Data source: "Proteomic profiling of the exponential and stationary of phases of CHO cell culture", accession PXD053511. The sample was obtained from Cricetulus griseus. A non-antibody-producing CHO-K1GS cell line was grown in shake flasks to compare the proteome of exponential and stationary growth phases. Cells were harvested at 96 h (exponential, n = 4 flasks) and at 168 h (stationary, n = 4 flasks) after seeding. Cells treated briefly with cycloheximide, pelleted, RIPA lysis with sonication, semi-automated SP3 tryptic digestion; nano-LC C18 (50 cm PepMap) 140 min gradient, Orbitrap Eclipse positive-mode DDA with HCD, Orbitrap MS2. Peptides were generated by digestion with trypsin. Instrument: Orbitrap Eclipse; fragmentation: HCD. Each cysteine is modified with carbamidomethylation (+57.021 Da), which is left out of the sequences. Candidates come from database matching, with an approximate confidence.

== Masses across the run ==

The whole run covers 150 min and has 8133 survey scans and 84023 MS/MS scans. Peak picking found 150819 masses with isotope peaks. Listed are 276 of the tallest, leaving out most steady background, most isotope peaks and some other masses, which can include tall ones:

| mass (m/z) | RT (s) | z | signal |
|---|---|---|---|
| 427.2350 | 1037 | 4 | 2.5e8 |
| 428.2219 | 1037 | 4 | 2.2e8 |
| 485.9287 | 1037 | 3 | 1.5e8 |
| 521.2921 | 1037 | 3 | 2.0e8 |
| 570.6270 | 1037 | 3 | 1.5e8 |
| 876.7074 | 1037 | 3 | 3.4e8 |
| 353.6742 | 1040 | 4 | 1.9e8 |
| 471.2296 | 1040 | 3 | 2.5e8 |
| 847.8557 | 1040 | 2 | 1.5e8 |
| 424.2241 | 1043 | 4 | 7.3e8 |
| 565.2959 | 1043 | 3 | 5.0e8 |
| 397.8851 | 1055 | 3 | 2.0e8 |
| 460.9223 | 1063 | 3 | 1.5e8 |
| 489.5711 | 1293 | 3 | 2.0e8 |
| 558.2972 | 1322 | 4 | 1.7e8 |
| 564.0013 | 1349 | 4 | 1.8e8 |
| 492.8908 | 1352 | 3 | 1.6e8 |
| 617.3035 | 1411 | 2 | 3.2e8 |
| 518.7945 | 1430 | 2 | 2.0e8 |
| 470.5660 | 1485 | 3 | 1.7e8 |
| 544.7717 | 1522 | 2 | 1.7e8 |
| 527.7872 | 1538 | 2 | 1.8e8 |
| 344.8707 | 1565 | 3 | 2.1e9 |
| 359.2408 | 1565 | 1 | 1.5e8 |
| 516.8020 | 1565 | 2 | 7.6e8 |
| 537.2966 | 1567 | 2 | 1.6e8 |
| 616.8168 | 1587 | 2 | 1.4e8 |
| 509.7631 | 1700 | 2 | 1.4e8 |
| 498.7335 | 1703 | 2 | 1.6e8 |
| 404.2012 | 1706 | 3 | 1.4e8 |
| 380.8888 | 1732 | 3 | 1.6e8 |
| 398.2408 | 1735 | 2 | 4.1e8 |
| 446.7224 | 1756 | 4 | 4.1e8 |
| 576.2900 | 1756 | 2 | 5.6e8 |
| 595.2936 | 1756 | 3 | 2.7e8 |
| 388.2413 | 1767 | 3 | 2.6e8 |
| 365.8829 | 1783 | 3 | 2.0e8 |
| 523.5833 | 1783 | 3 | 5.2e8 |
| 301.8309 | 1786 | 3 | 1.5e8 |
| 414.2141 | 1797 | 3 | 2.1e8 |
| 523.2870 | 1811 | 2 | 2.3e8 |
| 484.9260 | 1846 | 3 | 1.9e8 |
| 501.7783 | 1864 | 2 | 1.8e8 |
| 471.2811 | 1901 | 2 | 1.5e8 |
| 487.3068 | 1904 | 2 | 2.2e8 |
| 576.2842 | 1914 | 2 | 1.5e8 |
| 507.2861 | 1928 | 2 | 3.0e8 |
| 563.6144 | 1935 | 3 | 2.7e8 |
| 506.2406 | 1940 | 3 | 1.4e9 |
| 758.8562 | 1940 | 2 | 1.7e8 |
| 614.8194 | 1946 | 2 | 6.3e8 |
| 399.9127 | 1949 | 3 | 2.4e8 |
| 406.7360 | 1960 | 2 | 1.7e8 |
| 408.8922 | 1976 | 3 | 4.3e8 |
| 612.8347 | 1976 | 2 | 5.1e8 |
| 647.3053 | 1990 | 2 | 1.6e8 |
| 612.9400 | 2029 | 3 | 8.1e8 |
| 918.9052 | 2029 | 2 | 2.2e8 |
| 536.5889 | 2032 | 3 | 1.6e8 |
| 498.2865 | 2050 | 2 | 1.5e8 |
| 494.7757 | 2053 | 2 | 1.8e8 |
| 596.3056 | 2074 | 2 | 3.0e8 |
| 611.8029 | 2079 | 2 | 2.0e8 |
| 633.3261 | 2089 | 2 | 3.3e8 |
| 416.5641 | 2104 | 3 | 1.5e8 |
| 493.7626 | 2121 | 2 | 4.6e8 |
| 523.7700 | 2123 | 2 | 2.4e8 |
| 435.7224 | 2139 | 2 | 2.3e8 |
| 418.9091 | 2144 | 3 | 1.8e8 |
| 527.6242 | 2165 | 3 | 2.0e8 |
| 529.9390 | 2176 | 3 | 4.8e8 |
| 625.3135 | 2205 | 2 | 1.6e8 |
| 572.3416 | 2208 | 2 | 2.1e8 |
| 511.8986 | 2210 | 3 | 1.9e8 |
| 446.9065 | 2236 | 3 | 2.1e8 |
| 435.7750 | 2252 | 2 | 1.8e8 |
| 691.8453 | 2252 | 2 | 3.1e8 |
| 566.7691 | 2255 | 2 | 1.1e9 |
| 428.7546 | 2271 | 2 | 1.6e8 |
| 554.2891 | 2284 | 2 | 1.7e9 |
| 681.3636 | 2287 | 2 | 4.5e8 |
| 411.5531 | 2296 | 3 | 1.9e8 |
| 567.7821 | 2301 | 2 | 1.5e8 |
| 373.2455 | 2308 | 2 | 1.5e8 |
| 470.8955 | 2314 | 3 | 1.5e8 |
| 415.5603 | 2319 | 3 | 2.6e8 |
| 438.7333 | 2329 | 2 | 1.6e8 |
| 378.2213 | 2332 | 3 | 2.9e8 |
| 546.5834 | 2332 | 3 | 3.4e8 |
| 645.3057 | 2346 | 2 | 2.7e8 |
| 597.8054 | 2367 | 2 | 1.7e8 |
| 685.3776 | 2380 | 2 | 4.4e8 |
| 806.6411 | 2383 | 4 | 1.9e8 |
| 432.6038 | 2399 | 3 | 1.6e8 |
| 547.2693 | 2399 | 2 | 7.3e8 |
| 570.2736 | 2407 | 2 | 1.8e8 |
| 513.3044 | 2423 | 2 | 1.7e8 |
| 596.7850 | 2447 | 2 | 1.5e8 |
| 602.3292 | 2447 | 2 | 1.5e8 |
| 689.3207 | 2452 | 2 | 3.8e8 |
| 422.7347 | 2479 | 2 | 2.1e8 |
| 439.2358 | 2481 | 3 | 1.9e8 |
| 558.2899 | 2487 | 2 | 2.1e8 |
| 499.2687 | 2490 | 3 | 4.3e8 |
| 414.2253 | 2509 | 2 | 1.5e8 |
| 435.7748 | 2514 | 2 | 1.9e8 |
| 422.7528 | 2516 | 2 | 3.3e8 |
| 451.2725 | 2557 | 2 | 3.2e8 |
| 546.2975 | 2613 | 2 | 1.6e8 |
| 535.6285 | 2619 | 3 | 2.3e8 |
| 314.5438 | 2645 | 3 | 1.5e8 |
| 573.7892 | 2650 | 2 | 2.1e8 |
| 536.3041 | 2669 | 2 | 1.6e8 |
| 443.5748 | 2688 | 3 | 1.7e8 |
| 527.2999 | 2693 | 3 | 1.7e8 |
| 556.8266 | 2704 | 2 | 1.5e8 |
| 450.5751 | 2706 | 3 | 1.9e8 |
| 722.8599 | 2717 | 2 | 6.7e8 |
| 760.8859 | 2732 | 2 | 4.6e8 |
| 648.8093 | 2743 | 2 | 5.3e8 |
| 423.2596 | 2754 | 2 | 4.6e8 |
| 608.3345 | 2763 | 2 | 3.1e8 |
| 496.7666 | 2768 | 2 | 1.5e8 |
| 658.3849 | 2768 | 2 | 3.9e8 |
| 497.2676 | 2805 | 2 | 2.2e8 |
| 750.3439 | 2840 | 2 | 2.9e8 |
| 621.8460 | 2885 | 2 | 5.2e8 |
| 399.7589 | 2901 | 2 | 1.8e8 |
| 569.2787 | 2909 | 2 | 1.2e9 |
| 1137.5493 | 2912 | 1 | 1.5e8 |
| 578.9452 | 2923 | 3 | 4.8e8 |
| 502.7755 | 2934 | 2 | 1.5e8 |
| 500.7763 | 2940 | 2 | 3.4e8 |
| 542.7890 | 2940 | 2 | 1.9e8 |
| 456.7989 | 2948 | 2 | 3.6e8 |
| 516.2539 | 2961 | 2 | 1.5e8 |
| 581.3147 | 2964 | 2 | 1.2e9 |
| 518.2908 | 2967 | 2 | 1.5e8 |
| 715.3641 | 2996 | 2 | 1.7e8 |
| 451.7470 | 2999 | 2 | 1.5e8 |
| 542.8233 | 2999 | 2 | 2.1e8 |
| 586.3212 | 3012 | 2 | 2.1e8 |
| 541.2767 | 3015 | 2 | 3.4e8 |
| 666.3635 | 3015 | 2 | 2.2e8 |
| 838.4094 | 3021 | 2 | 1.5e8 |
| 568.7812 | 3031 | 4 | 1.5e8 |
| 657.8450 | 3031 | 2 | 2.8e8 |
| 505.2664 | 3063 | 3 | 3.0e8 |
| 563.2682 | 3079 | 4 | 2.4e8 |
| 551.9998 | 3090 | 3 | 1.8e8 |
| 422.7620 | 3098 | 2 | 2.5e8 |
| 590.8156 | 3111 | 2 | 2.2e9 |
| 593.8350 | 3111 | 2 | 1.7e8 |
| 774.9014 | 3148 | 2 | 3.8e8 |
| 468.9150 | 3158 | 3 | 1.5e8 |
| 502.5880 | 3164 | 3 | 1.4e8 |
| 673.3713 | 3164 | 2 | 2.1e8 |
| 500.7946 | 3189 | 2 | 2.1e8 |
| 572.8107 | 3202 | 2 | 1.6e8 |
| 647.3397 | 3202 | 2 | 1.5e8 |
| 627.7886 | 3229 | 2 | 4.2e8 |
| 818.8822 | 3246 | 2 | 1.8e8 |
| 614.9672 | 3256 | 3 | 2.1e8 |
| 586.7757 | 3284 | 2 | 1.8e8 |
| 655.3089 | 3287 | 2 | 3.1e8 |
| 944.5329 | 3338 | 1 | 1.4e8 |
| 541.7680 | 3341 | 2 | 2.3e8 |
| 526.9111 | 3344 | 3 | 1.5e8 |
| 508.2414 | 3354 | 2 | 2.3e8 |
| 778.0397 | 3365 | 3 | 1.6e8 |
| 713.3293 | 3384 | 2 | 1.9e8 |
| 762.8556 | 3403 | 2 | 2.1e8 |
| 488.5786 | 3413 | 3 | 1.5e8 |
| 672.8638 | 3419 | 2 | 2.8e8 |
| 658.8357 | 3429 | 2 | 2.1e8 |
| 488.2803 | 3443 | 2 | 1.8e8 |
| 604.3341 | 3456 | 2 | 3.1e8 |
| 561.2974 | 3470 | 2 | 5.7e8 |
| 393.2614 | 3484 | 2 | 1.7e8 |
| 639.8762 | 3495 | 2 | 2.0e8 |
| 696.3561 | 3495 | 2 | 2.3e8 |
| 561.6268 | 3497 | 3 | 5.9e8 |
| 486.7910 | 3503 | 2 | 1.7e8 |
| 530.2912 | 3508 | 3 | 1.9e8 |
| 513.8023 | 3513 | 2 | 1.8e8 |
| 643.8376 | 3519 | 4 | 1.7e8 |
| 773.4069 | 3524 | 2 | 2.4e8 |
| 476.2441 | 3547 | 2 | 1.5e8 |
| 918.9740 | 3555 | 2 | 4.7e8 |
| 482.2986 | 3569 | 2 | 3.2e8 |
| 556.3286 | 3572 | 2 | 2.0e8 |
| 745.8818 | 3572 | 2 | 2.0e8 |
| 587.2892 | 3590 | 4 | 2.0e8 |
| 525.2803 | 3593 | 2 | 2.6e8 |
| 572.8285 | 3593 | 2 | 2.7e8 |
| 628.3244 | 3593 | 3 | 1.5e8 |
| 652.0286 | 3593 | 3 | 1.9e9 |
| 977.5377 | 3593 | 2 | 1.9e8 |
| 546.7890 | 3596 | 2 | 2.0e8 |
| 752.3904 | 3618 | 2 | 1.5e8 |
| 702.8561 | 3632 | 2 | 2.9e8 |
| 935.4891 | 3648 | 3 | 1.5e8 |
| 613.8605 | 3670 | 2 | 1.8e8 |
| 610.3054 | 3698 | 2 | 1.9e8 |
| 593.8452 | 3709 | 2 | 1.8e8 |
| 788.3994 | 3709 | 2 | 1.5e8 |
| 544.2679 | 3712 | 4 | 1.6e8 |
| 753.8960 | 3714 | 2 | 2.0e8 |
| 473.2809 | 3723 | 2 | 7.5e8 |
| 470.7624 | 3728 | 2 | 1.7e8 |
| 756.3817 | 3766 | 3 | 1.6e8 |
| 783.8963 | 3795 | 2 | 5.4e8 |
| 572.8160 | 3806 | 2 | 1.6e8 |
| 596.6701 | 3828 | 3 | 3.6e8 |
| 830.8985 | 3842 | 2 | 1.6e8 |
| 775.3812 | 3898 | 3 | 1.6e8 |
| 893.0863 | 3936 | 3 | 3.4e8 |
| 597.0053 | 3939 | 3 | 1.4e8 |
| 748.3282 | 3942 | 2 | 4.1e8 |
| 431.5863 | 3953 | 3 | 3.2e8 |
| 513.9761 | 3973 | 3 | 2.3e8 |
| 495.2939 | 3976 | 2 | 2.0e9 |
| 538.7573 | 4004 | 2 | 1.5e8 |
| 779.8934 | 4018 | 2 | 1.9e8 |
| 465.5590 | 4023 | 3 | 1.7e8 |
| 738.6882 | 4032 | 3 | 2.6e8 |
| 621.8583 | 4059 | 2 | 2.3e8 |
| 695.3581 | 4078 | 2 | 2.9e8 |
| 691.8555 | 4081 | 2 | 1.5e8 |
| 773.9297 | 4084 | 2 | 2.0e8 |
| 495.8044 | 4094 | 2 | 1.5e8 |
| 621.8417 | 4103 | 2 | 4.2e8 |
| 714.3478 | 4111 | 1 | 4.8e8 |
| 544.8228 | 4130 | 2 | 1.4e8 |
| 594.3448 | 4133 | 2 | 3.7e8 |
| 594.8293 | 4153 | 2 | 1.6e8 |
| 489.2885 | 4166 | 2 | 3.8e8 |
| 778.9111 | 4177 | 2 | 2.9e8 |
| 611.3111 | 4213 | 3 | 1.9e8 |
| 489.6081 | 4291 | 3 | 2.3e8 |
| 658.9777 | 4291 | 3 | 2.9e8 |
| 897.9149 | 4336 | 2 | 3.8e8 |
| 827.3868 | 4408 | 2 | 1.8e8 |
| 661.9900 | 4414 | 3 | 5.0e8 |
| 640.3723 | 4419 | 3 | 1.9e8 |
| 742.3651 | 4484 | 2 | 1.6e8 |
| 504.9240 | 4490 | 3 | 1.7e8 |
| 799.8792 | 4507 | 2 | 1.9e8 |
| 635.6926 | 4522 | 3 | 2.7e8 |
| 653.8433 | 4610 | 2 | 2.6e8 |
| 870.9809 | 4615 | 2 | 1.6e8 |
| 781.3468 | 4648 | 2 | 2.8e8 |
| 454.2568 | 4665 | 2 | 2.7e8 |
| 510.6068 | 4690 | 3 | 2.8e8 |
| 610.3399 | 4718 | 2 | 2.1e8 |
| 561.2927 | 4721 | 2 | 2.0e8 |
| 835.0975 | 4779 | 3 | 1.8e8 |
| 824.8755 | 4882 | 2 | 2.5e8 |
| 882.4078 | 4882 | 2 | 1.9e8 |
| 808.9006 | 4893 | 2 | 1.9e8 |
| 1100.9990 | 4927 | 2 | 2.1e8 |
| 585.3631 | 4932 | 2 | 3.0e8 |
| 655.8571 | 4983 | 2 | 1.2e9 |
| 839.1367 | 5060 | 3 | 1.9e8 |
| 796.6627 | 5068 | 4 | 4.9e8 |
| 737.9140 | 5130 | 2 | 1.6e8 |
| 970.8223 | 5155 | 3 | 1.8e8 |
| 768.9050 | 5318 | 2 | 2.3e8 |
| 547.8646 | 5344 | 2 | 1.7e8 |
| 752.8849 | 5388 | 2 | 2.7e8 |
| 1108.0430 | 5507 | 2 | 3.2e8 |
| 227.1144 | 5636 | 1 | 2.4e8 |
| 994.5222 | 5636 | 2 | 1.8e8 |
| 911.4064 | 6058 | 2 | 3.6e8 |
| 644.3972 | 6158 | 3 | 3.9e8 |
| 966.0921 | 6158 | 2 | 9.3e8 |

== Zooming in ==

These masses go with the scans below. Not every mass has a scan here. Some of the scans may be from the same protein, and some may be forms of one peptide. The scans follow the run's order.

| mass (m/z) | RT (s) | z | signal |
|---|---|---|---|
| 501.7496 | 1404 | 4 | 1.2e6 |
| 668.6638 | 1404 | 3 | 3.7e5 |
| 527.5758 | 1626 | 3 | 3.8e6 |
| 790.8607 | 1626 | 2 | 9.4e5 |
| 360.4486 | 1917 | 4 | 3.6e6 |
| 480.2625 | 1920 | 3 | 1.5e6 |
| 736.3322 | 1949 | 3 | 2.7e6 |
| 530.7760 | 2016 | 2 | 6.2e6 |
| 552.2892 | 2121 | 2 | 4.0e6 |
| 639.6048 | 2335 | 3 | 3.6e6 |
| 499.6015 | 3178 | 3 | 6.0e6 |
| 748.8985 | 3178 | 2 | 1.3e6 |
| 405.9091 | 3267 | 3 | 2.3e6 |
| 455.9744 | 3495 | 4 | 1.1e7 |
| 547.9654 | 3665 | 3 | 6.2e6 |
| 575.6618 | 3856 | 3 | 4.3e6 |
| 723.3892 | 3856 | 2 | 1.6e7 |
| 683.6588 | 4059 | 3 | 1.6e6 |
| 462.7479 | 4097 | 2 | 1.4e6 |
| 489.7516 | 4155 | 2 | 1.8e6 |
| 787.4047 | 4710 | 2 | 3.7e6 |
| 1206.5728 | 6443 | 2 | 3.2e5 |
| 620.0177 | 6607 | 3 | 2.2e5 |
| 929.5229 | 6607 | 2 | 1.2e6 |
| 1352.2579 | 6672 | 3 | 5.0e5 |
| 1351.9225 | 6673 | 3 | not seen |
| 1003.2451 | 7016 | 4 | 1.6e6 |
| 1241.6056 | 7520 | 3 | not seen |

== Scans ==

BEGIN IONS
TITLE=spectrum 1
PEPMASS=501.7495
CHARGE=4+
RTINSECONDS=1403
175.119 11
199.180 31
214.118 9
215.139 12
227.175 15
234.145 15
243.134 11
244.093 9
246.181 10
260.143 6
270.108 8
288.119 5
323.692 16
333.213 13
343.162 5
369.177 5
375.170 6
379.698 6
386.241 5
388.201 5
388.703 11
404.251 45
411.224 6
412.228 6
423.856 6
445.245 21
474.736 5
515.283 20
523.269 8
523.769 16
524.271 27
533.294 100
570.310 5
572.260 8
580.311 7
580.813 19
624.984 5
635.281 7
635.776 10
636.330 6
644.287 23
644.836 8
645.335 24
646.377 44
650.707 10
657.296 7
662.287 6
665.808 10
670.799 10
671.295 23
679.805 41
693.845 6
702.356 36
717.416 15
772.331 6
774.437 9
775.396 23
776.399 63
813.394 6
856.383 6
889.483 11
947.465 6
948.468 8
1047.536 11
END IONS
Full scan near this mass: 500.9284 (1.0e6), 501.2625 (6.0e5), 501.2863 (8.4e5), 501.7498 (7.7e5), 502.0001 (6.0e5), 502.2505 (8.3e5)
Candidate: MKDQGPDKENSGAIEASVK, firm
Source protein: Protein virilizer homolog isoform X3 (Virma, A0A9J7JEM5)
Labelled peaks: int. IE-CO at 215.14, int. IE at 243.13, int. DQ at 244.09, y2 at 246.18, b2 at 260.14, int. GPD at 270.11, int. EAS at 288.12, y6(2+) at 323.69, y3 at 333.21, b3 at 375.17, y4-H2O at 386.24, y4 at 404.25, y5-H2O at 515.28, y5 at 533.29, b10(2+) at 572.26, y18(3+) at 624.98, b12-H2O(2+) at 635.28, b12-NH3(2+) at 635.78, b12(2+) at 644.29, y6 at 646.38, b13-H2O(2+) at 670.80, b13-NH3(2+) at 671.30, b13(2+) at 679.81, y7 at 717.42, b7 at 772.33, y8 at 774.44

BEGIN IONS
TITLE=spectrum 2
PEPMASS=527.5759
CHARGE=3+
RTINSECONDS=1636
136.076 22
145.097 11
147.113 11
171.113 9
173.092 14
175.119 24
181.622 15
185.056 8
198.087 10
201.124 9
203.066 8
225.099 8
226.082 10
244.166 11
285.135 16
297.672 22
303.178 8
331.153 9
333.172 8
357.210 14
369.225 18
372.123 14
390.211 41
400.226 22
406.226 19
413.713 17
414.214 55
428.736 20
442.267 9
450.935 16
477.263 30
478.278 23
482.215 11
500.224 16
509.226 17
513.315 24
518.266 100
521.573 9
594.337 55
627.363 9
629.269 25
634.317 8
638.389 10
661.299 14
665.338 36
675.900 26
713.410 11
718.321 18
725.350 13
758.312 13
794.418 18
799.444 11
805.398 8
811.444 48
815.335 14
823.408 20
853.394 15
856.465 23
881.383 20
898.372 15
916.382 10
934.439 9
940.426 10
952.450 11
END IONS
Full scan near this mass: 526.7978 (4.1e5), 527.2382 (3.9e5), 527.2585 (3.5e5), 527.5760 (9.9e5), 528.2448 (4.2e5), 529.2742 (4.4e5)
Candidate: HFNTEEGTFQSQR, firm
Source protein: WD repeat-containing protein 74 (Wdr74, G3IHN4)
Labelled peaks: y1 at 175.12, b2 at 285.14, y2 at 303.18, y5(2+) at 333.17, y3 at 390.21, b4-H2O at 482.22, b4 at 500.22, y4 at 518.27, parent-H2O(3+) at 521.57, b5 at 629.27, y5 at 665.34, b6 at 758.31, y7-H2O at 805.40, b7 at 815.34, y7 at 823.41, b8-H2O at 898.37, b8 at 916.38, y8-H2O at 934.44, y8 at 952.45

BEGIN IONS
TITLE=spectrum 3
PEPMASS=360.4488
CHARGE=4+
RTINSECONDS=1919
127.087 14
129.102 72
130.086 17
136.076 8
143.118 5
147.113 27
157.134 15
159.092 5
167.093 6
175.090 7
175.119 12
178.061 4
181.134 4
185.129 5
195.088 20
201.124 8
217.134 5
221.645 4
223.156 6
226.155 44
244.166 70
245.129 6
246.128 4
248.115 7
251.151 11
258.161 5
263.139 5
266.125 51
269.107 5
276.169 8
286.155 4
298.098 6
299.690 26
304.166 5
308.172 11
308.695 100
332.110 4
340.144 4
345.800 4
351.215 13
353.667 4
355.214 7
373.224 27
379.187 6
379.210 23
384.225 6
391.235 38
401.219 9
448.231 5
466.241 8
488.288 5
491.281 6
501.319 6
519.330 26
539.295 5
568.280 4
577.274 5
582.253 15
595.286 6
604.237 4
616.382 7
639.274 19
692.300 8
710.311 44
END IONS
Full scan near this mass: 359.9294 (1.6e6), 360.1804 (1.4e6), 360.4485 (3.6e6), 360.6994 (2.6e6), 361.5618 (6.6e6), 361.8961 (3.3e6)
Candidate: LAGHLSEDPKFPK, firm
Source protein: Sulfhydryl oxidase (Qsox2, A0A8C2MNR9)
Labelled peaks: y1-H2O at 129.10, y1-NH3 at 130.09, y1 at 147.11, a2 at 157.13, b2 at 185.13, y2-H2O at 226.16, y2 at 244.17, int. AGH at 266.13, int. GHL at 308.17, y5(2+) at 308.70, int. SED at 332.11, a4 at 351.22, y3-H2O at 373.22, b4 at 379.21, y3 at 391.24, y4-H2O at 501.32, y4 at 519.33, y5 at 616.38

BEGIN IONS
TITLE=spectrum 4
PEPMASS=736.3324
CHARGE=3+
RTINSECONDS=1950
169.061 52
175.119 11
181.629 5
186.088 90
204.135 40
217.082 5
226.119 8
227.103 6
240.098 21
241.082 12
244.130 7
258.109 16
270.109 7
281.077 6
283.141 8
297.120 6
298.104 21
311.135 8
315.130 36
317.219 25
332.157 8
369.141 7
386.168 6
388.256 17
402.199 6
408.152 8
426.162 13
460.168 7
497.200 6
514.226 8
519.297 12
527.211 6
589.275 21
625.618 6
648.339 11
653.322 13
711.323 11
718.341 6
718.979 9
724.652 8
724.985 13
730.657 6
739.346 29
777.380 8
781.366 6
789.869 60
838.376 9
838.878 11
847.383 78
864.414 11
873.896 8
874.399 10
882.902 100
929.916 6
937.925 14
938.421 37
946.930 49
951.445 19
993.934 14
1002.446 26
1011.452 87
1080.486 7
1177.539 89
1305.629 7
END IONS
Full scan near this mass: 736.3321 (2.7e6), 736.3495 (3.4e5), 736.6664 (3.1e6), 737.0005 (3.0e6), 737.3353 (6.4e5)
Candidate: GQEQADTGDKPESSEEMALGK, firm
Source protein: Torsin-1A-interacting protein 1 (LOC100755074, G3H7J2)
Labelled peaks: b2-NH3 at 169.06, b2 at 186.09, y2 at 204.14, int. DT at 217.08, int. PE at 227.10, int. QE-H2O at 240.10, int. DK at 244.13, int. QE at 258.11, b3-H2O at 297.12, b3-NH3 at 298.10, b3 at 315.13, y3 at 317.22, int. QEQ at 386.17, y4 at 388.26, int. TGDK at 402.20, b4-NH3 at 426.16, b5-NH3 at 497.20, b5 at 514.23, y5 at 519.30, y11(2+) at 589.28, y6 at 648.34, y12(2+) at 653.32, parent-NH3(3+) at 730.66, y14(2+) at 739.35, y7 at 777.38, y15(2+) at 789.87, y16-H2O(2+) at 838.38, y16-NH3(2+) at 838.88, y16(2+) at 847.38, y8 at 864.41, y17-H2O(2+) at 873.90, y17-H2O(2+) 13C at 874.40, y17(2+) at 882.90, y18-H2O(2+) at 937.93, y18-NH3(2+) at 938.42, y18(2+) at 946.93, y9 at 951.45, y19(2+) at 1011.45, y10 at 1080.49, y11 at 1177.54, y12 at 1305.63

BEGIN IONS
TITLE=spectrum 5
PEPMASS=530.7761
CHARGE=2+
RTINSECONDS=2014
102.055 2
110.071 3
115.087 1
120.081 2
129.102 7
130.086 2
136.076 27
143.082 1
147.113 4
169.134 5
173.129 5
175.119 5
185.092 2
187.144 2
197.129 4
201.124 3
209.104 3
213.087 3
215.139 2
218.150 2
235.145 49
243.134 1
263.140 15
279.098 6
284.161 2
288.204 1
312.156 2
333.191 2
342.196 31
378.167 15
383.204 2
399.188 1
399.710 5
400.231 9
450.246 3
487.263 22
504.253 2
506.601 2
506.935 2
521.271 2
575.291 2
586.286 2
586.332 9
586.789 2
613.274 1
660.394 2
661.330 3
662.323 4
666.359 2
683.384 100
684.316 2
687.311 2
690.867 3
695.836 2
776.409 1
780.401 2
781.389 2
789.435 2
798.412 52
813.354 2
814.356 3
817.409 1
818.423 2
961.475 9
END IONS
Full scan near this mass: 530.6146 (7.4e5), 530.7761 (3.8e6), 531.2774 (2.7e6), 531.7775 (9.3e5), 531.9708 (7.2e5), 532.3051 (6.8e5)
Candidate: VYDPVSPQR, firm
Source protein: WD repeat-containing protein 74 (Wdr74, G3IHN4)
Labelled peaks: Y immonium at 136.08, int. PV-CO at 169.13, y1 at 175.12, int. SP at 185.09, int. PV at 197.13, int. DP at 213.09, a2 at 235.15, b2 at 263.14, int. YD at 279.10, int. PVS at 284.16, int. DPV at 312.16, y6-H2O(2+) at 333.19, y6(2+) at 342.20, b3 at 378.17, y3-NH3 at 383.20, int. DPVS at 399.19, y7(2+) at 399.71, y3 at 400.23, y4 at 487.26, y5 at 586.33, y6-NH3 at 666.36, y6 at 683.38, y7-H2O at 780.40, y7-NH3 at 781.39, y7 at 798.41, y8 at 961.48
Another precursor seems to contribute: HQAFEAELSANQSR, charge 3, m/z 529.92; its peaks: y4 at 504.25, y5 at 575.29, b5 at 613.27, y6 at 662.32, b6 at 684.32, b7 at 813.35

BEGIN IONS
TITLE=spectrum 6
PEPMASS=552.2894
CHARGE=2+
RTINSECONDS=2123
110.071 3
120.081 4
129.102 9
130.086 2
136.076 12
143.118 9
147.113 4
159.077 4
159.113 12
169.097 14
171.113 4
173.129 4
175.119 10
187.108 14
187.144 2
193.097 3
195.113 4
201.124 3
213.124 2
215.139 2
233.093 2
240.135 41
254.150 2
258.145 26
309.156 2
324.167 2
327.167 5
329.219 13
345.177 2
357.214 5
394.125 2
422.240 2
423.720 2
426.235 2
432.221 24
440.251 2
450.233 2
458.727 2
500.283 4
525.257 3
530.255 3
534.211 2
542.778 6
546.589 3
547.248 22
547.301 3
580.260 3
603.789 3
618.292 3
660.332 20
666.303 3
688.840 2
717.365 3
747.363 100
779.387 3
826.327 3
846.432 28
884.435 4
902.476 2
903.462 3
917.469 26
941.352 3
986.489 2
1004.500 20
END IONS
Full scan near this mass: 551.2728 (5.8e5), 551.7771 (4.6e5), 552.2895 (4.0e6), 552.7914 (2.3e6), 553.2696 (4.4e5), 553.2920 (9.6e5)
Candidate: VSAVSIDGAER, firm
Source protein: Torsin-1A-interacting protein 1 (LOC100755074, G3H7J2)
Labelled peaks: int. AV-CO at 143.12, int. SA at 159.08, a2 at 159.11, b2-H2O at 169.10, int. AV at 171.11, int. SI-CO at 173.13, y1 at 175.12, b2 at 187.11, int. SI at 201.12, b3-H2O at 240.14, b3 at 258.15, a4 at 329.22, int. SAVS at 345.18, b4 at 357.21, y8(2+) at 423.72, b5-H2O at 426.24, y4 at 432.22, y9-H2O(2+) at 450.23, y5 at 547.25, y6 at 660.33, y7 at 747.36, y8 at 846.43, y9 at 917.47, y10-H2O at 986.49, y10 at 1004.50
Another precursor seems to contribute: YDDMAACMK, charge 2, m/z 552.71; its peaks: y1 at 147.11, b3 at 394.13, y5 at 580.26, y7 at 826.33, y8 at 941.35

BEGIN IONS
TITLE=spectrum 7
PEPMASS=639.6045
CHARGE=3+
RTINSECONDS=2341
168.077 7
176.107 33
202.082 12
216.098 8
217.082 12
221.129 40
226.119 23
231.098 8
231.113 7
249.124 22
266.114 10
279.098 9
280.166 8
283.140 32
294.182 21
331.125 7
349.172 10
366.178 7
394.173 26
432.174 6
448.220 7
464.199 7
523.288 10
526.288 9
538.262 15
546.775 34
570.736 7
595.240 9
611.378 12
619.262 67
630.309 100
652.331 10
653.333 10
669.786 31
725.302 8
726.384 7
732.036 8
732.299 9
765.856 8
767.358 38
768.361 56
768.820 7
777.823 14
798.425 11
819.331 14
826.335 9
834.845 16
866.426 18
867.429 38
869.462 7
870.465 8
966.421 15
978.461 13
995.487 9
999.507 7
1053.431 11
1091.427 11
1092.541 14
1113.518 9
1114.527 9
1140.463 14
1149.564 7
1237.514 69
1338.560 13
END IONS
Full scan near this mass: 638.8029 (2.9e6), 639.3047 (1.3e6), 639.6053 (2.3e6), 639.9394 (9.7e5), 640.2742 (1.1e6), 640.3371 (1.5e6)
Candidate: FTNSETPSSFSHMDSDK, firm
Source protein: Torsin-1A-interacting protein 1 (LOC100755074, G3H7J2)
Labelled peaks: a2 at 221.13, b2-H2O at 231.11, b2 at 249.12, int. NSE at 331.13, y3 at 349.17, int. TNSE at 432.17, y4 at 464.20, y10(2+) at 570.74, y5 at 595.24, y11(2+) at 619.26, y12(2+) at 669.79, y13-H2O(2+) at 725.30, y6 at 732.30, y14-H2O(2+) at 768.82, y14(2+) at 777.82, y7 at 819.33, y15-NH3(2+) at 826.34, y15(2+) at 834.85, y9 at 1053.43, y10 at 1140.46, y11 at 1237.51, y12 at 1338.56

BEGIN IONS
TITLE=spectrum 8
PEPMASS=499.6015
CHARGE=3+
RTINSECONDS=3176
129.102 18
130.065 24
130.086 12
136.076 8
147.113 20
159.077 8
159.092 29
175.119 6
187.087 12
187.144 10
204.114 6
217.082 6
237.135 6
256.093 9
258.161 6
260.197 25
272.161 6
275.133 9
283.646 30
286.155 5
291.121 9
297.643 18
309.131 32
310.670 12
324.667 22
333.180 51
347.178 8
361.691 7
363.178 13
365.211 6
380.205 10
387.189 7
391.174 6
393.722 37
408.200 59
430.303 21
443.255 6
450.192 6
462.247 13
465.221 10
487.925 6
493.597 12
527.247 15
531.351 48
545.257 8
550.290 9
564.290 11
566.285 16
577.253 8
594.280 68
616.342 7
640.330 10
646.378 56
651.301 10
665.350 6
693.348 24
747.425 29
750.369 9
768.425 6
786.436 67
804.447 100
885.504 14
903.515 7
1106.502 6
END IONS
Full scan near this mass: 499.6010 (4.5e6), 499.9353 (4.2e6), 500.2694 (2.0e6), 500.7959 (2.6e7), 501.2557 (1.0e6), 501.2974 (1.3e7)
Candidate: GNHVWVGTDTGILK, firm
Source protein: WD repeat-containing protein 74 (Wdr74, G3IHN4)
Labelled peaks: y1-H2O at 129.10, y1-NH3 at 130.09, y1 at 147.11, int. GT at 159.08, W immonium at 159.09, y3(2+) at 187.14, int. TD at 217.08, int. HV at 237.14, int. VW-CO at 258.16, y2 at 260.20, int. TGI at 272.16, int. VW at 286.16, b3-H2O at 291.12, b5(2+) at 297.64, b3 at 309.13, b6(2+) at 347.18, y7-H2O(2+) at 365.21, a4 at 380.21, int. DTGI at 387.19, b4-NH3 at 391.17, y8-H2O(2+) at 393.72, b4 at 408.20, y4 at 430.30, y9-H2O(2+) at 443.26, parent-H2O(3+) at 493.60, y5 at 531.35, a5 at 566.29, b5-NH3 at 577.25, b5 at 594.28, y6 at 646.38, a6 at 665.35, b6 at 693.35, y7 at 747.43, b7 at 750.37, y8-H2O at 786.44, y8 at 804.45, y9-H2O at 885.50, y9 at 903.52, b11-H2O at 1106.50

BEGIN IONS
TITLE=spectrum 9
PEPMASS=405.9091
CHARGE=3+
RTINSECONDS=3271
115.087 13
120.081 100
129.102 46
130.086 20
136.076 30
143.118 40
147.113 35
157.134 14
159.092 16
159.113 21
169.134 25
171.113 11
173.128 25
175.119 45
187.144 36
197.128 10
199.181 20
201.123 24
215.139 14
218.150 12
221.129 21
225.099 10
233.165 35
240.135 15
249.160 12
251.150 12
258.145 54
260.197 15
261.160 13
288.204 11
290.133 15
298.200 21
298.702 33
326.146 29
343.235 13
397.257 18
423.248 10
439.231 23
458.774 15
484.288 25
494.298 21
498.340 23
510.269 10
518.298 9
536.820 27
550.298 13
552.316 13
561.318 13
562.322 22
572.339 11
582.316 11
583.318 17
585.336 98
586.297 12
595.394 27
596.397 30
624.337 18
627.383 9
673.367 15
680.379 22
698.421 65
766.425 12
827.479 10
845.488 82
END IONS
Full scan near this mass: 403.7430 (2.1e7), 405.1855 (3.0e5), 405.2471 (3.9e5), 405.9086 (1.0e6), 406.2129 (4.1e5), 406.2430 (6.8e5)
Candidate: ISGIFLTSHIK, firm
Source protein: Sulfhydryl oxidase (Qsox2, A0A8C2MNR9)
Labelled peaks: F immonium at 120.08, y1-H2O at 129.10, y1-NH3 at 130.09, y1 at 147.11, a2 at 173.13, b2 at 201.12, b3-H2O at 240.14, b3 at 258.15, y2 at 260.20, int. TSH at 326.15, y3 at 397.26, y7(2+) at 423.25, int. LTSH at 439.23, y4 at 484.29, b5 at 518.30, y5 at 585.34, y6 at 698.42, y7-H2O at 827.48, y7 at 845.49

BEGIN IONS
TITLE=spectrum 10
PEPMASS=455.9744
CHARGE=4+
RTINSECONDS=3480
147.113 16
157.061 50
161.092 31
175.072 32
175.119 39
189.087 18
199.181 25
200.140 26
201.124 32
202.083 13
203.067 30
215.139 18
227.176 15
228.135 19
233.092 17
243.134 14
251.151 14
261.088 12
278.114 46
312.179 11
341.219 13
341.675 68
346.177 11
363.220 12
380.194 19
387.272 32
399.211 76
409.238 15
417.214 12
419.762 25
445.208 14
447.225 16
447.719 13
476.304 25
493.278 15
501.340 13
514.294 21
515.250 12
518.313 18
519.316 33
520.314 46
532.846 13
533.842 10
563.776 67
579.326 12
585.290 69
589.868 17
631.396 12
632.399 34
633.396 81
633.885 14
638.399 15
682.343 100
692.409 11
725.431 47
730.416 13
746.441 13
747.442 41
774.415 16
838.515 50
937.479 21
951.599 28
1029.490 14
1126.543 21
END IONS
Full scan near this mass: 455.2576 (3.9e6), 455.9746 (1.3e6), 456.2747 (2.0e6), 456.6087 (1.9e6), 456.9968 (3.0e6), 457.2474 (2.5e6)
Candidate: unidentified
Some peaks fit a peptide that may have been co-isolated: TSNLLLSHAGILK, charge 3, m/z 456.27; its peaks: y1 at 147.11, b2 at 189.09, y5 at 501.34, y6 at 638.40, y7 at 725.43, y8 at 838.52, y9 at 951.60

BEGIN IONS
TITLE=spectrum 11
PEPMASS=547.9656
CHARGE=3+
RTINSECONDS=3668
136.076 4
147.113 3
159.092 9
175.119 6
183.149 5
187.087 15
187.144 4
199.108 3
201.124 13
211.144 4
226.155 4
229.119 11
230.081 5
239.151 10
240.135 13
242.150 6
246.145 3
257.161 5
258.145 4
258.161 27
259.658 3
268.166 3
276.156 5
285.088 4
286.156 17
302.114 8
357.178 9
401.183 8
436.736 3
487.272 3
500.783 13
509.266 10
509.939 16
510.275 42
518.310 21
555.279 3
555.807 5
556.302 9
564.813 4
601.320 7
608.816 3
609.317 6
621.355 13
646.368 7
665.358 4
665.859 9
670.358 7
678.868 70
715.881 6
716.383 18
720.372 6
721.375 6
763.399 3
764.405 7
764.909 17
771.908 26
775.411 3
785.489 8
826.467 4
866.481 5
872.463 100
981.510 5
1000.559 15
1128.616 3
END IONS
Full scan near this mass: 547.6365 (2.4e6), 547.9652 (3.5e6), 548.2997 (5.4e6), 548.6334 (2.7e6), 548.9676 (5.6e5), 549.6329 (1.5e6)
Candidate: VWDLQKPEQPVFR, firm
Source protein: WD repeat-containing protein 74 (Wdr74, G3IHN4)
Labelled peaks: W immonium at 159.09, y1 at 175.12, int. DL-CO at 201.12, int. KP at 226.16, int. DL at 229.12, int. LQ at 242.15, int. QK at 257.16, a2 at 258.16, y4(2+) at 259.66, b2 at 286.16, int. WD at 302.11, int. DLQ at 357.18, b3 at 401.18, y7(2+) at 436.74, y8(2+) at 500.78, y4 at 518.31, y9-H2O(2+) at 555.81, y9-NH3(2+) at 556.30, y9(2+) at 564.81, y10(2+) at 621.36, y5 at 646.37, y11-NH3(2+) at 670.36, y11(2+) at 678.87, y12-NH3(2+) at 763.40, y12(2+) at 771.91, y6 at 775.41, y7 at 872.46, y8 at 1000.56, y9 at 1128.62

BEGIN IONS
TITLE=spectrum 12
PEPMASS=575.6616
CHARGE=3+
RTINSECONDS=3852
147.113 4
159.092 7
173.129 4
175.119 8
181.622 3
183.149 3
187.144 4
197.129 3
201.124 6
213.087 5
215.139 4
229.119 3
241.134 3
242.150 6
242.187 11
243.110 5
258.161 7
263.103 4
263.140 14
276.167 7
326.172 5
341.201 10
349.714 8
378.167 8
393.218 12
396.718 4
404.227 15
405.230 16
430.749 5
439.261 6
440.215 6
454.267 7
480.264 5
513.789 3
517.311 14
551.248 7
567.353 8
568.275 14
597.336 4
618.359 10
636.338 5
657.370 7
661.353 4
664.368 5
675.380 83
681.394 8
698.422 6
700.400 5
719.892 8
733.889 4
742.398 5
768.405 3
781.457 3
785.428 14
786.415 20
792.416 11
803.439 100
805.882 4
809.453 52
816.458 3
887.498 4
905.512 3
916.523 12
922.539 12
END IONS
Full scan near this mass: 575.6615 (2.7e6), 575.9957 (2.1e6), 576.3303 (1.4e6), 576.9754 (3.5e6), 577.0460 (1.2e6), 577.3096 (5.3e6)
Candidate: KLPDLNQIQGTLQTR, firm
Source protein: WD repeat-containing protein 74 (Wdr74, G3IHN4)
Labelled peaks: y1 at 175.12, int. TL-CO at 187.14, int. TL-H2O at 197.13, int. DL-CO at 201.12, int. PD at 213.09, int. TL at 215.14, int. DL at 229.12, int. QI at 242.15, b2 at 242.19, int. NQ at 243.11, y2 at 276.17, int. LPD at 326.17, b6(2+) at 341.20, y7-H2O(2+) at 393.22, b7-NH3(2+) at 396.72, y3 at 404.23, b7(2+) at 405.23, int. PDLN at 440.22, b4 at 454.27, y9-H2O(2+) at 513.79, y4 at 517.31, b5 at 567.35, int. PDLNQ at 568.28, y5 at 618.36, y6-H2O at 657.37, b6-NH3 at 664.37, y6 at 675.38, b6 at 681.39, y13-NH3(2+) at 733.89, y13(2+) at 742.40, a7 at 781.46, y7-H2O at 785.43, y7-NH3 at 786.42, y7 at 803.44, b7 at 809.45, b8-NH3 at 905.51, y8 at 916.52, b8 at 922.54

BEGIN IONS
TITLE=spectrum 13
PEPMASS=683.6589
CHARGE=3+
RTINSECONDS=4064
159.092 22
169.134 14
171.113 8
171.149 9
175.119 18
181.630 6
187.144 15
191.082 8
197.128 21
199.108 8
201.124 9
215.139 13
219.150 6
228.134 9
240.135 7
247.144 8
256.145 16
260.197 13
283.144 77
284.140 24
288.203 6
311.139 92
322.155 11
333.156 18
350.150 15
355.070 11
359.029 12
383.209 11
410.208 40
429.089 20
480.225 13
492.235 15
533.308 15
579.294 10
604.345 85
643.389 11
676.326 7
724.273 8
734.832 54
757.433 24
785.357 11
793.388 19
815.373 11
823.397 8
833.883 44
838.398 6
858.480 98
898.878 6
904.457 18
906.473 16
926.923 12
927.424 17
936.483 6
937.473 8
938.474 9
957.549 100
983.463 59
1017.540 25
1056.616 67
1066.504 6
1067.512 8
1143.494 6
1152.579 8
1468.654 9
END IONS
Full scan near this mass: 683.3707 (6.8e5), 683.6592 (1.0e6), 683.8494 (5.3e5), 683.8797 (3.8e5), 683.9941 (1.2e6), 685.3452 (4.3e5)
Candidate: VPWPTPDLCPACHEEIK, firm
Source protein: Sulfhydryl oxidase (Qsox2, A0A8C2MNR9)
Labelled peaks: W immonium at 159.09, a2 at 169.13, b2 at 197.13, y2 at 260.20, b3 at 383.21, y8(2+) at 492.24, int. PWPTP at 579.29, int. PACHEE at 724.27, y12(2+) at 734.83, y13(2+) at 785.36, b7 at 793.39, y6 at 815.37, y14(2+) at 833.88, b8 at 906.47, y15(2+) at 926.92, y15(2+) 13C at 927.42, y8 at 983.46, b9 at 1066.50, b9 13C at 1067.51, y9 at 1143.49, y12 at 1468.65

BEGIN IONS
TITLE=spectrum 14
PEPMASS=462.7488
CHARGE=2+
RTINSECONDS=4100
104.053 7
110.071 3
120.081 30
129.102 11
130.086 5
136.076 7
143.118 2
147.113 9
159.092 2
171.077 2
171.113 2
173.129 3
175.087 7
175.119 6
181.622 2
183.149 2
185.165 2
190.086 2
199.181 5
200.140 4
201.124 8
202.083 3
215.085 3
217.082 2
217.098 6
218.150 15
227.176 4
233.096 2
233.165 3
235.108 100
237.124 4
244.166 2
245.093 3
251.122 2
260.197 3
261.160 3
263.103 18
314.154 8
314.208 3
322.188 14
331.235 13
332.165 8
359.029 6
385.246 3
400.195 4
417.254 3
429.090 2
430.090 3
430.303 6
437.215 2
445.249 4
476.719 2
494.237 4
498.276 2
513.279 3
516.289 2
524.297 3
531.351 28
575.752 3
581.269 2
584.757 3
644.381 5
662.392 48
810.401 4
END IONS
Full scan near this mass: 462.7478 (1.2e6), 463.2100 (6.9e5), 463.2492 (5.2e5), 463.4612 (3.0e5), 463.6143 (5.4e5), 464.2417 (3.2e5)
Candidate: DFMTVIAK, firm
Source protein: Sulfhydryl oxidase (Qsox2, A0A8C2MNR9)
Labelled peaks: M immonium at 104.05, F immonium at 120.08, y1-H2O at 129.10, y1-NH3 at 130.09, y1 at 147.11, y2-H2O at 200.14, y2-NH3 at 201.12, int. MT-H2O at 215.09, y2 at 218.15, int. MT at 233.10, a2 at 235.11, b2-H2O at 245.09, b2 at 263.10, int. MTV-H2O at 314.15, y3-NH3 at 314.21, y3 at 331.24, int. MTV at 332.17, int. TVIA at 385.25, y4 at 430.30, int. MTVI at 445.25, y5 at 531.35, y6-H2O at 644.38, y6 at 662.39

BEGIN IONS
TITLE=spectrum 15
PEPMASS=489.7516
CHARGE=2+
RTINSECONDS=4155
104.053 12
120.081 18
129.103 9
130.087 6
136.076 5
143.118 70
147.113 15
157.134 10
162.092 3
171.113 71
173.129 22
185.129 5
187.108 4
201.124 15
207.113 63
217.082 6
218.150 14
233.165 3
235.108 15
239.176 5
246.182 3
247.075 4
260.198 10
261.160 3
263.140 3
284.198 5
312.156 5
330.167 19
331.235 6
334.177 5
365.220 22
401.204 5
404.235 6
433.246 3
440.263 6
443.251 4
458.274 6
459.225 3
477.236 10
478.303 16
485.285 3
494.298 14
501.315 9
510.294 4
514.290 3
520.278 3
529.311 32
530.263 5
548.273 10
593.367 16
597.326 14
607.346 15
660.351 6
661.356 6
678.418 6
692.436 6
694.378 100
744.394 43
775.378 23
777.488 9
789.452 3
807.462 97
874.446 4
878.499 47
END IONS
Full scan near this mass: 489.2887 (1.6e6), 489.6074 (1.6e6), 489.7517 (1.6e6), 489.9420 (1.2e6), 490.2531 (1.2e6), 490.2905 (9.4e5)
Candidate: SFFSSYLK, firm
Source protein: Sulfhydryl oxidase (Qsox2, A0A8C2MNR9)
Labelled peaks: F immonium at 120.08, y1-H2O at 129.10, y1-NH3 at 130.09, Y immonium at 136.08, y1 at 147.11, a2 at 207.11, b2 at 235.11, y2 at 260.20, y4 at 510.29, y5 at 597.33, y6 at 744.39
Another precursor seems to contribute: VAISELFAK, charge 2, m/z 489.29; its peaks: b2 at 171.11, y2 at 218.15, b3 at 284.20, y3 at 365.22, y4 at 478.30, y5 at 607.35, y6 at 694.38, y7 at 807.46, y8 at 878.50

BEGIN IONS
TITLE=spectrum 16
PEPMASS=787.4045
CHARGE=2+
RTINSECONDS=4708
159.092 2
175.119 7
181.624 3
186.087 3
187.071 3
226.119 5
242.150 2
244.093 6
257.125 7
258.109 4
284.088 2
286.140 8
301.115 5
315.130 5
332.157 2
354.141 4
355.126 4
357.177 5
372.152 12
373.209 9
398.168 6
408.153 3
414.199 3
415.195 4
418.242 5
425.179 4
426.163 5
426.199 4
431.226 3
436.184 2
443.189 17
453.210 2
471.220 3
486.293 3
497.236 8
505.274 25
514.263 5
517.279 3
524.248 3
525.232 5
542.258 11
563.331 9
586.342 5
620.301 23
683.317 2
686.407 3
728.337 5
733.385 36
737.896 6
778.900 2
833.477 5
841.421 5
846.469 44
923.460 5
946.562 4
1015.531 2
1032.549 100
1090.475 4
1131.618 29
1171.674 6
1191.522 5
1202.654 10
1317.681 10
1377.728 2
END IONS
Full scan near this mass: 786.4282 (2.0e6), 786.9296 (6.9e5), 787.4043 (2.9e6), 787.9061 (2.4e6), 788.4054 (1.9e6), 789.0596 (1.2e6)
Candidate: AGQDAVWLLDSGSVR, firm
Source protein: Sulfhydryl oxidase (Qsox2, A0A8C2MNR9)
Labelled peaks: W immonium at 159.09, y1 at 175.12, int. GQ at 186.09, int. DA at 187.07, int. QD at 244.09, b3 at 257.13, int. DAV at 286.14, int. GQD at 301.12, int. QDA at 315.13, b4-H2O at 354.14, b4-NH3 at 355.13, b4 at 372.15, int. QDAV at 414.20, a5 at 415.20, y4 at 418.24, b5-H2O at 425.18, b5-NH3 at 426.16, b5 at 443.19, y5 at 505.27, a6 at 514.26, b6-H2O at 524.25, b6-NH3 at 525.23, b6 at 542.26, y6 at 620.30, b7 at 728.34, y7 at 733.39, b8 at 841.42, y8 at 846.47, y9-NH3 at 1015.53, y9 at 1032.55, y10 at 1131.62, y11 at 1202.65, y12 at 1317.68
Another precursor seems to contribute: KIEEAMDGSETPQLFTVLPEK, charge 3, m/z 788.07; its peaks: y3 at 373.21, y4 at 486.29, y6 at 686.41, y7 at 833.48, y8 at 946.56, b10 at 1090.48, y10 at 1171.67, b11 at 1191.52

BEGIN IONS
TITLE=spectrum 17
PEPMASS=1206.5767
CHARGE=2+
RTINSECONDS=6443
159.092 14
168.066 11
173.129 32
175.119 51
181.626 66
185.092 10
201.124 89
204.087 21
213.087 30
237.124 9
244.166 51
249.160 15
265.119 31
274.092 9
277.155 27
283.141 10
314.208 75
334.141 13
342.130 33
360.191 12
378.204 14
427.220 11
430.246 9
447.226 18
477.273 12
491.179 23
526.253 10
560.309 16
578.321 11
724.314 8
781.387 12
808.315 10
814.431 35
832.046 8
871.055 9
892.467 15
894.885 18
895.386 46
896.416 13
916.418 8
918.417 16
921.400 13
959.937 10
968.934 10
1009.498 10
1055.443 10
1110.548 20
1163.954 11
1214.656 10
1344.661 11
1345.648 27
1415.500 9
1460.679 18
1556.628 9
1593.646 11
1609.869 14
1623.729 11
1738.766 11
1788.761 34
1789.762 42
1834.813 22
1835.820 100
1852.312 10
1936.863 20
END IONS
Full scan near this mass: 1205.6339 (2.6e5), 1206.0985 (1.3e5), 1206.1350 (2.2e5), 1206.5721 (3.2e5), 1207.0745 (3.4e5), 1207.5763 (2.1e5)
Candidate: SLIYTPDYDSFTLDTYSWPK, firm
Source protein: Malic enzyme (I79_015837, G3HXS4)
Labelled peaks: W immonium at 159.09, a2 at 173.13, b2 at 201.12, y2 at 244.17, b3 at 314.21, int. IYT-H2O at 360.19, int. IYT at 378.20, y3 at 430.25, b4 at 477.27, int. PDYD at 491.18, b5-H2O at 560.31, b5 at 578.32, y6 at 781.39, y7 at 896.42, y8 at 1009.50, y9 at 1110.55, y11 at 1344.66, y15 at 1834.81

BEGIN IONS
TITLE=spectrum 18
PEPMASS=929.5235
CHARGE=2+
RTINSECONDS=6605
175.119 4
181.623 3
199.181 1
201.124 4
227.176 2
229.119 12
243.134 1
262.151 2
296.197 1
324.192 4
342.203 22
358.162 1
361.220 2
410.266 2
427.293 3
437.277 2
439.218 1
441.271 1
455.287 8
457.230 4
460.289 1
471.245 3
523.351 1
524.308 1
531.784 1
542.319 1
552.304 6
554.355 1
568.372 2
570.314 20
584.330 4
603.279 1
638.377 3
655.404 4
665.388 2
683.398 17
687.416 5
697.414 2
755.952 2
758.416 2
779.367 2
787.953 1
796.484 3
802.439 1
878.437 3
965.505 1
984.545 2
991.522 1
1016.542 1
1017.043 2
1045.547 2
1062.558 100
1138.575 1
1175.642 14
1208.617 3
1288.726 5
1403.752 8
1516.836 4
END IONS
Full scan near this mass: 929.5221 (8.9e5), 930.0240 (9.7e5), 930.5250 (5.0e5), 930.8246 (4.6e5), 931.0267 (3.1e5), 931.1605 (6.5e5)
Candidate: EVILDLIPYDNIVVSR, firm
Source protein: Sulfhydryl oxidase (Qsox2, A0A8C2MNR9)
Labelled peaks: y1 at 175.12, int. IL-CO at 199.18, a2 at 201.12, int. IL at 227.18, b2 at 229.12, y2 at 262.15, b3-H2O at 324.19, b3 at 342.20, y3 at 361.22, a4 at 427.29, b4-H2O at 437.28, int. VILD at 441.27, b4 at 455.29, y4 at 460.29, y9(2+) at 531.78, a5 at 542.32, b5-H2O at 552.30, b5 at 570.31, int. PYDNI at 603.28, a6 at 655.40, b6-H2O at 665.39, b6 at 683.40, y6 at 687.42, b7 at 796.48, y7 at 802.44, y8 at 965.51, y9 at 1062.56, y10 at 1175.64, y11 at 1288.73, y12 at 1403.75, y13 at 1516.84

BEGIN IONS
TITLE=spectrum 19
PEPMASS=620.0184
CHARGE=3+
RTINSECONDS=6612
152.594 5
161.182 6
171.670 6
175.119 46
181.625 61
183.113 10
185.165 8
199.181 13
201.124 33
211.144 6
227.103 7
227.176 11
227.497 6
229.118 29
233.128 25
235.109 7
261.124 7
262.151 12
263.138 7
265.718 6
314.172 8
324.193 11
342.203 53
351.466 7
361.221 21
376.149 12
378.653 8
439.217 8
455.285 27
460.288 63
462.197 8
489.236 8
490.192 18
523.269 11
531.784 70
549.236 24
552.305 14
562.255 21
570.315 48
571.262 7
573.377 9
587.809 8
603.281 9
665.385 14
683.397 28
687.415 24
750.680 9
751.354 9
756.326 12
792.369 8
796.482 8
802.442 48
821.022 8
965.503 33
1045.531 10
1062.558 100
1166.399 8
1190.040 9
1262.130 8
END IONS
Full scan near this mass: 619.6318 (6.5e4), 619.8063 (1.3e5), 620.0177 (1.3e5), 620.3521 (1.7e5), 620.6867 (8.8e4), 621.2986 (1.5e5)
The same neutral mass as scan 18, in a different charge state and at about the same time. Recurring here: scan 18's y2, y3, y4, y6, y7, y8, y9 and y9(2+).
Candidate: EVILDLIPYDNIVVSR, firm
Source protein: Sulfhydryl oxidase (Qsox2, A0A8C2MNR9)
Labelled peaks: y1 at 175.12, int. IL-CO at 199.18, a2 at 201.12, int. IP at 211.14, int. IL at 227.18, b2 at 229.12, int. PY-CO at 233.13, int. PY at 261.12, y2 at 262.15, b3-H2O at 324.19, b3 at 342.20, y3 at 361.22, int. PYD at 376.15, b4 at 455.29, y4 at 460.29, int. IPYD at 489.24, int. PYDN at 490.19, y9-NH3(2+) at 523.27, y9(2+) at 531.78, b5-H2O at 552.31, b5 at 570.32, y5 at 573.38, int. PYDNI at 603.28, b6-H2O at 665.39, b6 at 683.40, y6 at 687.42, b7 at 796.48, y7 at 802.44, y8 at 965.50, y9-NH3 at 1045.53, y9 at 1062.56

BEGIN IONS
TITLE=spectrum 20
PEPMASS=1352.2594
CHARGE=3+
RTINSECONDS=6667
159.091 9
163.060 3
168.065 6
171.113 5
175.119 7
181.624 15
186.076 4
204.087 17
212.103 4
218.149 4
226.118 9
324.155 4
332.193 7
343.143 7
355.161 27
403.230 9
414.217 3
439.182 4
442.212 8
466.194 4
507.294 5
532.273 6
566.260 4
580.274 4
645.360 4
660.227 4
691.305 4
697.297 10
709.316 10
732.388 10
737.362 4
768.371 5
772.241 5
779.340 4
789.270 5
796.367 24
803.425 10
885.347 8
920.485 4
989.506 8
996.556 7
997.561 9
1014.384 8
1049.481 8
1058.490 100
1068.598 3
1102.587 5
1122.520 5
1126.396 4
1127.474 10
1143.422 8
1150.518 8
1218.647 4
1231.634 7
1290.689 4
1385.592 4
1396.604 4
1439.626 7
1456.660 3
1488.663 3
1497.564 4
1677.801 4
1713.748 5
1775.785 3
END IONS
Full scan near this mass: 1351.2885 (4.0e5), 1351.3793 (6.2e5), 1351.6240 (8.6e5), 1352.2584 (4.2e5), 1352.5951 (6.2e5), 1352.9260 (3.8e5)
Candidate: DNWEDEPQEPQEPNMVPPEDTETDELWASLEANAK via the M+1 peak, good
Source protein: WD repeat-containing protein 74 (Wdr74, G3IHN4)
Labelled peaks: W immonium at 159.09, int. PN at 212.10, y2 at 218.15, int. PQ at 226.12, int. PPE at 324.16, y3 at 332.19, int. PNM at 343.14, int. EPQ at 355.16, y4 at 403.23, int. PPED at 439.18, int. PNMV at 442.21, y5 at 532.27, int. PQEPN at 566.26, int. PQEPQ at 580.27, y6 at 645.36, b5 at 660.23, int. PQEPNM at 697.30, int. PQEPQE at 709.32, y7 at 732.39, b6-NH3 at 772.24, b6 at 789.27, y8 at 803.43, y9 at 989.51, b8 at 1014.38, y19-H2O(2+) at 1049.48, y19(2+) at 1058.49, y10 at 1102.59, b9-NH3 at 1126.40, b9 at 1143.42, y11 at 1231.63, y15 at 1677.80, y16-NH3 at 1775.79

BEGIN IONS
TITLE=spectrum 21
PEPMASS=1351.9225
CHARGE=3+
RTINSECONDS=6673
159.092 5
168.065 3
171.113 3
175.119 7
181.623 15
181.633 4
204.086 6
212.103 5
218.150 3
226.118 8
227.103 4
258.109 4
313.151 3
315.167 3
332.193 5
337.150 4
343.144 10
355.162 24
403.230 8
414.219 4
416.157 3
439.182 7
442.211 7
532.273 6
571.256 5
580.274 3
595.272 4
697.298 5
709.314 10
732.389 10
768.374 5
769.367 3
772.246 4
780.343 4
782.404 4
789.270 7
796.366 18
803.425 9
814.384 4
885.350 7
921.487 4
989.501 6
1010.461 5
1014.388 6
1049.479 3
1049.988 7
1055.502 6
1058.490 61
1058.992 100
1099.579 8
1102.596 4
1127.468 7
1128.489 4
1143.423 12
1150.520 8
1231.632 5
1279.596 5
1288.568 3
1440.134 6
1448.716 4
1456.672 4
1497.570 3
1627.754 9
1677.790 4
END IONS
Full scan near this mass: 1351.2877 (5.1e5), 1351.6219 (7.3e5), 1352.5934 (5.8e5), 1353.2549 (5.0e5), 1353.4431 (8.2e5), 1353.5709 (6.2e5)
Candidate: DNWEDEPQEPQEPNMVPPEDTETDELWASLEANAK, good
Source protein: WD repeat-containing protein 74 (Wdr74, G3IHN4)
Labelled peaks: W immonium at 159.09, y2 at 218.15, y3-NH3 at 315.17, y3 at 332.19, int. EPQ-H2O at 337.15, int. PNM at 343.14, int. EPQ at 355.16, y4 at 403.23, b3 at 416.16, int. PPED at 439.18, int. PNMV at 442.21, y5 at 532.27, int. PQEPQ at 580.27, int. PQEPNM at 697.30, int. PQEPQE at 709.31, y7 at 732.39, b6-NH3 at 772.25, b6 at 789.27, y8 at 803.43, y9 at 989.50, b8 at 1014.39, y19-H2O(2+) at 1049.48, y19-H2O(2+) 13C at 1049.99, y19(2+) at 1058.49, y19(2+) 13C at 1058.99, y10 at 1102.60, b9 at 1143.42, y11 at 1231.63, b12 at 1497.57, y15 at 1677.79

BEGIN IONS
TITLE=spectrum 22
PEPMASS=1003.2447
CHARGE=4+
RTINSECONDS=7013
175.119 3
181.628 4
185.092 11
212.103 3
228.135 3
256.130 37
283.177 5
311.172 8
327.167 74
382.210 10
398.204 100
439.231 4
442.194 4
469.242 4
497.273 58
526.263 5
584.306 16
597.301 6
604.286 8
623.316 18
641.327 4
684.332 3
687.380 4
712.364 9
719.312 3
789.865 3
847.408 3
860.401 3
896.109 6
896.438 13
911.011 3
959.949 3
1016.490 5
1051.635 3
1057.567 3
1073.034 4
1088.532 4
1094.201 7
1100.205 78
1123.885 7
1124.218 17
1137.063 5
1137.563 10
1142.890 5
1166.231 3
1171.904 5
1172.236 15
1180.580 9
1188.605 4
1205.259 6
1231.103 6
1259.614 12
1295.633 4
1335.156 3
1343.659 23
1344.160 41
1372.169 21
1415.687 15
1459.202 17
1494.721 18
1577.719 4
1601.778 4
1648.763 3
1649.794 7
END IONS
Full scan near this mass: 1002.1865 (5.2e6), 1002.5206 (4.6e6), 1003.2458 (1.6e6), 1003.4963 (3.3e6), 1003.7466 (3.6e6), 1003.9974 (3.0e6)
Candidate: no peptide assigned

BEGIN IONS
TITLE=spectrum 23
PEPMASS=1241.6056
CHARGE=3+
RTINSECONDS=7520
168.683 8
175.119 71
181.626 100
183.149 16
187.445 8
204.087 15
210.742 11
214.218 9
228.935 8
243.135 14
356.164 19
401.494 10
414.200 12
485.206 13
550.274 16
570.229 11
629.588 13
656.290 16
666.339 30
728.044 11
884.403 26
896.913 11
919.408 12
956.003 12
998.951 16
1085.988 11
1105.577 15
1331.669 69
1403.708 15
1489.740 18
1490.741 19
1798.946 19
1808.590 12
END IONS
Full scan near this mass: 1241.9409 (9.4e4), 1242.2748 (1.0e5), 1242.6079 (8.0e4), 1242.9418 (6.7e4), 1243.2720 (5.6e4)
Candidate: [Gln->pyro-Glu]-QMLESSGDPLPLSDQDVEPVLSAPESLQNLFNNR, tentative
Source protein: Protein virilizer homolog isoform X3 (Virma, A0A9J7JEM5), if the peptide is right
Labelled peaks: y1 at 175.12, int. LE at 243.14, b3 at 356.16, b4 at 485.21, y4 at 550.27, int. PLSDQD at 656.29, y11(2+) at 666.34, y9 at 1105.58, y11 at 1331.67, y13 at 1489.74, y13 13C at 1490.74, y16 at 1798.95

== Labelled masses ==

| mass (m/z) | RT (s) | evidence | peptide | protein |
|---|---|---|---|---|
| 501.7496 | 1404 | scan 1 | MKDQGPDKENSGAIEASVK | Virma |
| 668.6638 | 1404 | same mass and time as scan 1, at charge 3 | MKDQGPDKENSGAIEASVK | Virma |
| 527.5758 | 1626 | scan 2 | HFNTEEGTFQSQR | Wdr74 |
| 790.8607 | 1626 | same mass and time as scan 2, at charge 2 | HFNTEEGTFQSQR | Wdr74 |
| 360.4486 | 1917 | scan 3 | LAGHLSEDPKFPK | Qsox2 |
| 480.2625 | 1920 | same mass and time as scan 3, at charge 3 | LAGHLSEDPKFPK | Qsox2 |
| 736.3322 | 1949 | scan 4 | GQEQADTGDKPESSEEMALGK | Torsin-1A-interacting protein 1 (G3H7J2) |
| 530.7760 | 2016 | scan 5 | VYDPVSPQR | Wdr74 |
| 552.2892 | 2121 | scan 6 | VSAVSIDGAER | Torsin-1A-interacting protein 1 (G3H7J2) |
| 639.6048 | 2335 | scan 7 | FTNSETPSSFSHMDSDK | Torsin-1A-interacting protein 1 (G3H7J2) |
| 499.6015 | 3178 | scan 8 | GNHVWVGTDTGILK | Wdr74 |
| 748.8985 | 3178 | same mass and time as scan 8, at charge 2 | GNHVWVGTDTGILK | Wdr74 |
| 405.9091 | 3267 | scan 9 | ISGIFLTSHIK | Qsox2 |
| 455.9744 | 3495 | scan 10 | no label | - |
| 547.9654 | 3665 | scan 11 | VWDLQKPEQPVFR | Wdr74 |
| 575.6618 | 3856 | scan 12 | KLPDLNQIQGTLQTR | Wdr74 |
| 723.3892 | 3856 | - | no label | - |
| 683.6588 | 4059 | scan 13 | VPWPTPDLCPACHEEIK | Qsox2 |
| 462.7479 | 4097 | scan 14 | DFMTVIAK | Qsox2 |
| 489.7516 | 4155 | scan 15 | SFFSSYLK | Qsox2 |
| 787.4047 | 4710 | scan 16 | AGQDAVWLLDSGSVR | Qsox2 |
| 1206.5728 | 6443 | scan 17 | SLIYTPDYDSFTLDTYSWPK | Malic enzyme (G3HXS4) |
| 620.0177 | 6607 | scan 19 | EVILDLIPYDNIVVSR | Qsox2 |
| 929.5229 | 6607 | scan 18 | EVILDLIPYDNIVVSR | Qsox2 |
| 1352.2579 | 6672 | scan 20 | DNWEDEPQEPQEPNMVPPEDTETDELWASLEANAK via the M+1 peak | Wdr74 |
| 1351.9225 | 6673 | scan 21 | DNWEDEPQEPQEPNMVPPEDTETDELWASLEANAK | Wdr74 |
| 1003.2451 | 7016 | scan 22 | no label | - |
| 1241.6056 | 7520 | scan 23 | [Gln->pyro-Glu]-QMLESSGDPLPLSDQDVEPVLSAPESLQNLFNNR (uncertain) | Virma, if the peptide is right |

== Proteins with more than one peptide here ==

- Scans 2, 5, 8, 11, 12, 20 and 21: 6 peptides of WD repeat-containing protein 74 (Wdr74, G3IHN4). These scans cover residues 8-21, 69-81, 157-169, 209-217, 323-357 and 359-373 of its 384 residues.
- Scans 3, 9, 13, 14, 15, 16, 18 and 19: 7 peptides of Sulfhydryl oxidase (Qsox2, A0A8C2MNR9). These scans cover residues 49-63, 216-231, 271-278, 346-353, 395-405 and 506-535 of its 689 residues.
- Scans 4, 6 and 7: 3 peptides of Torsin-1A-interacting protein 1 (LOC100755074, G3H7J2). These scans cover residues 69-89, 334-344 and 435-451 of its 479 residues.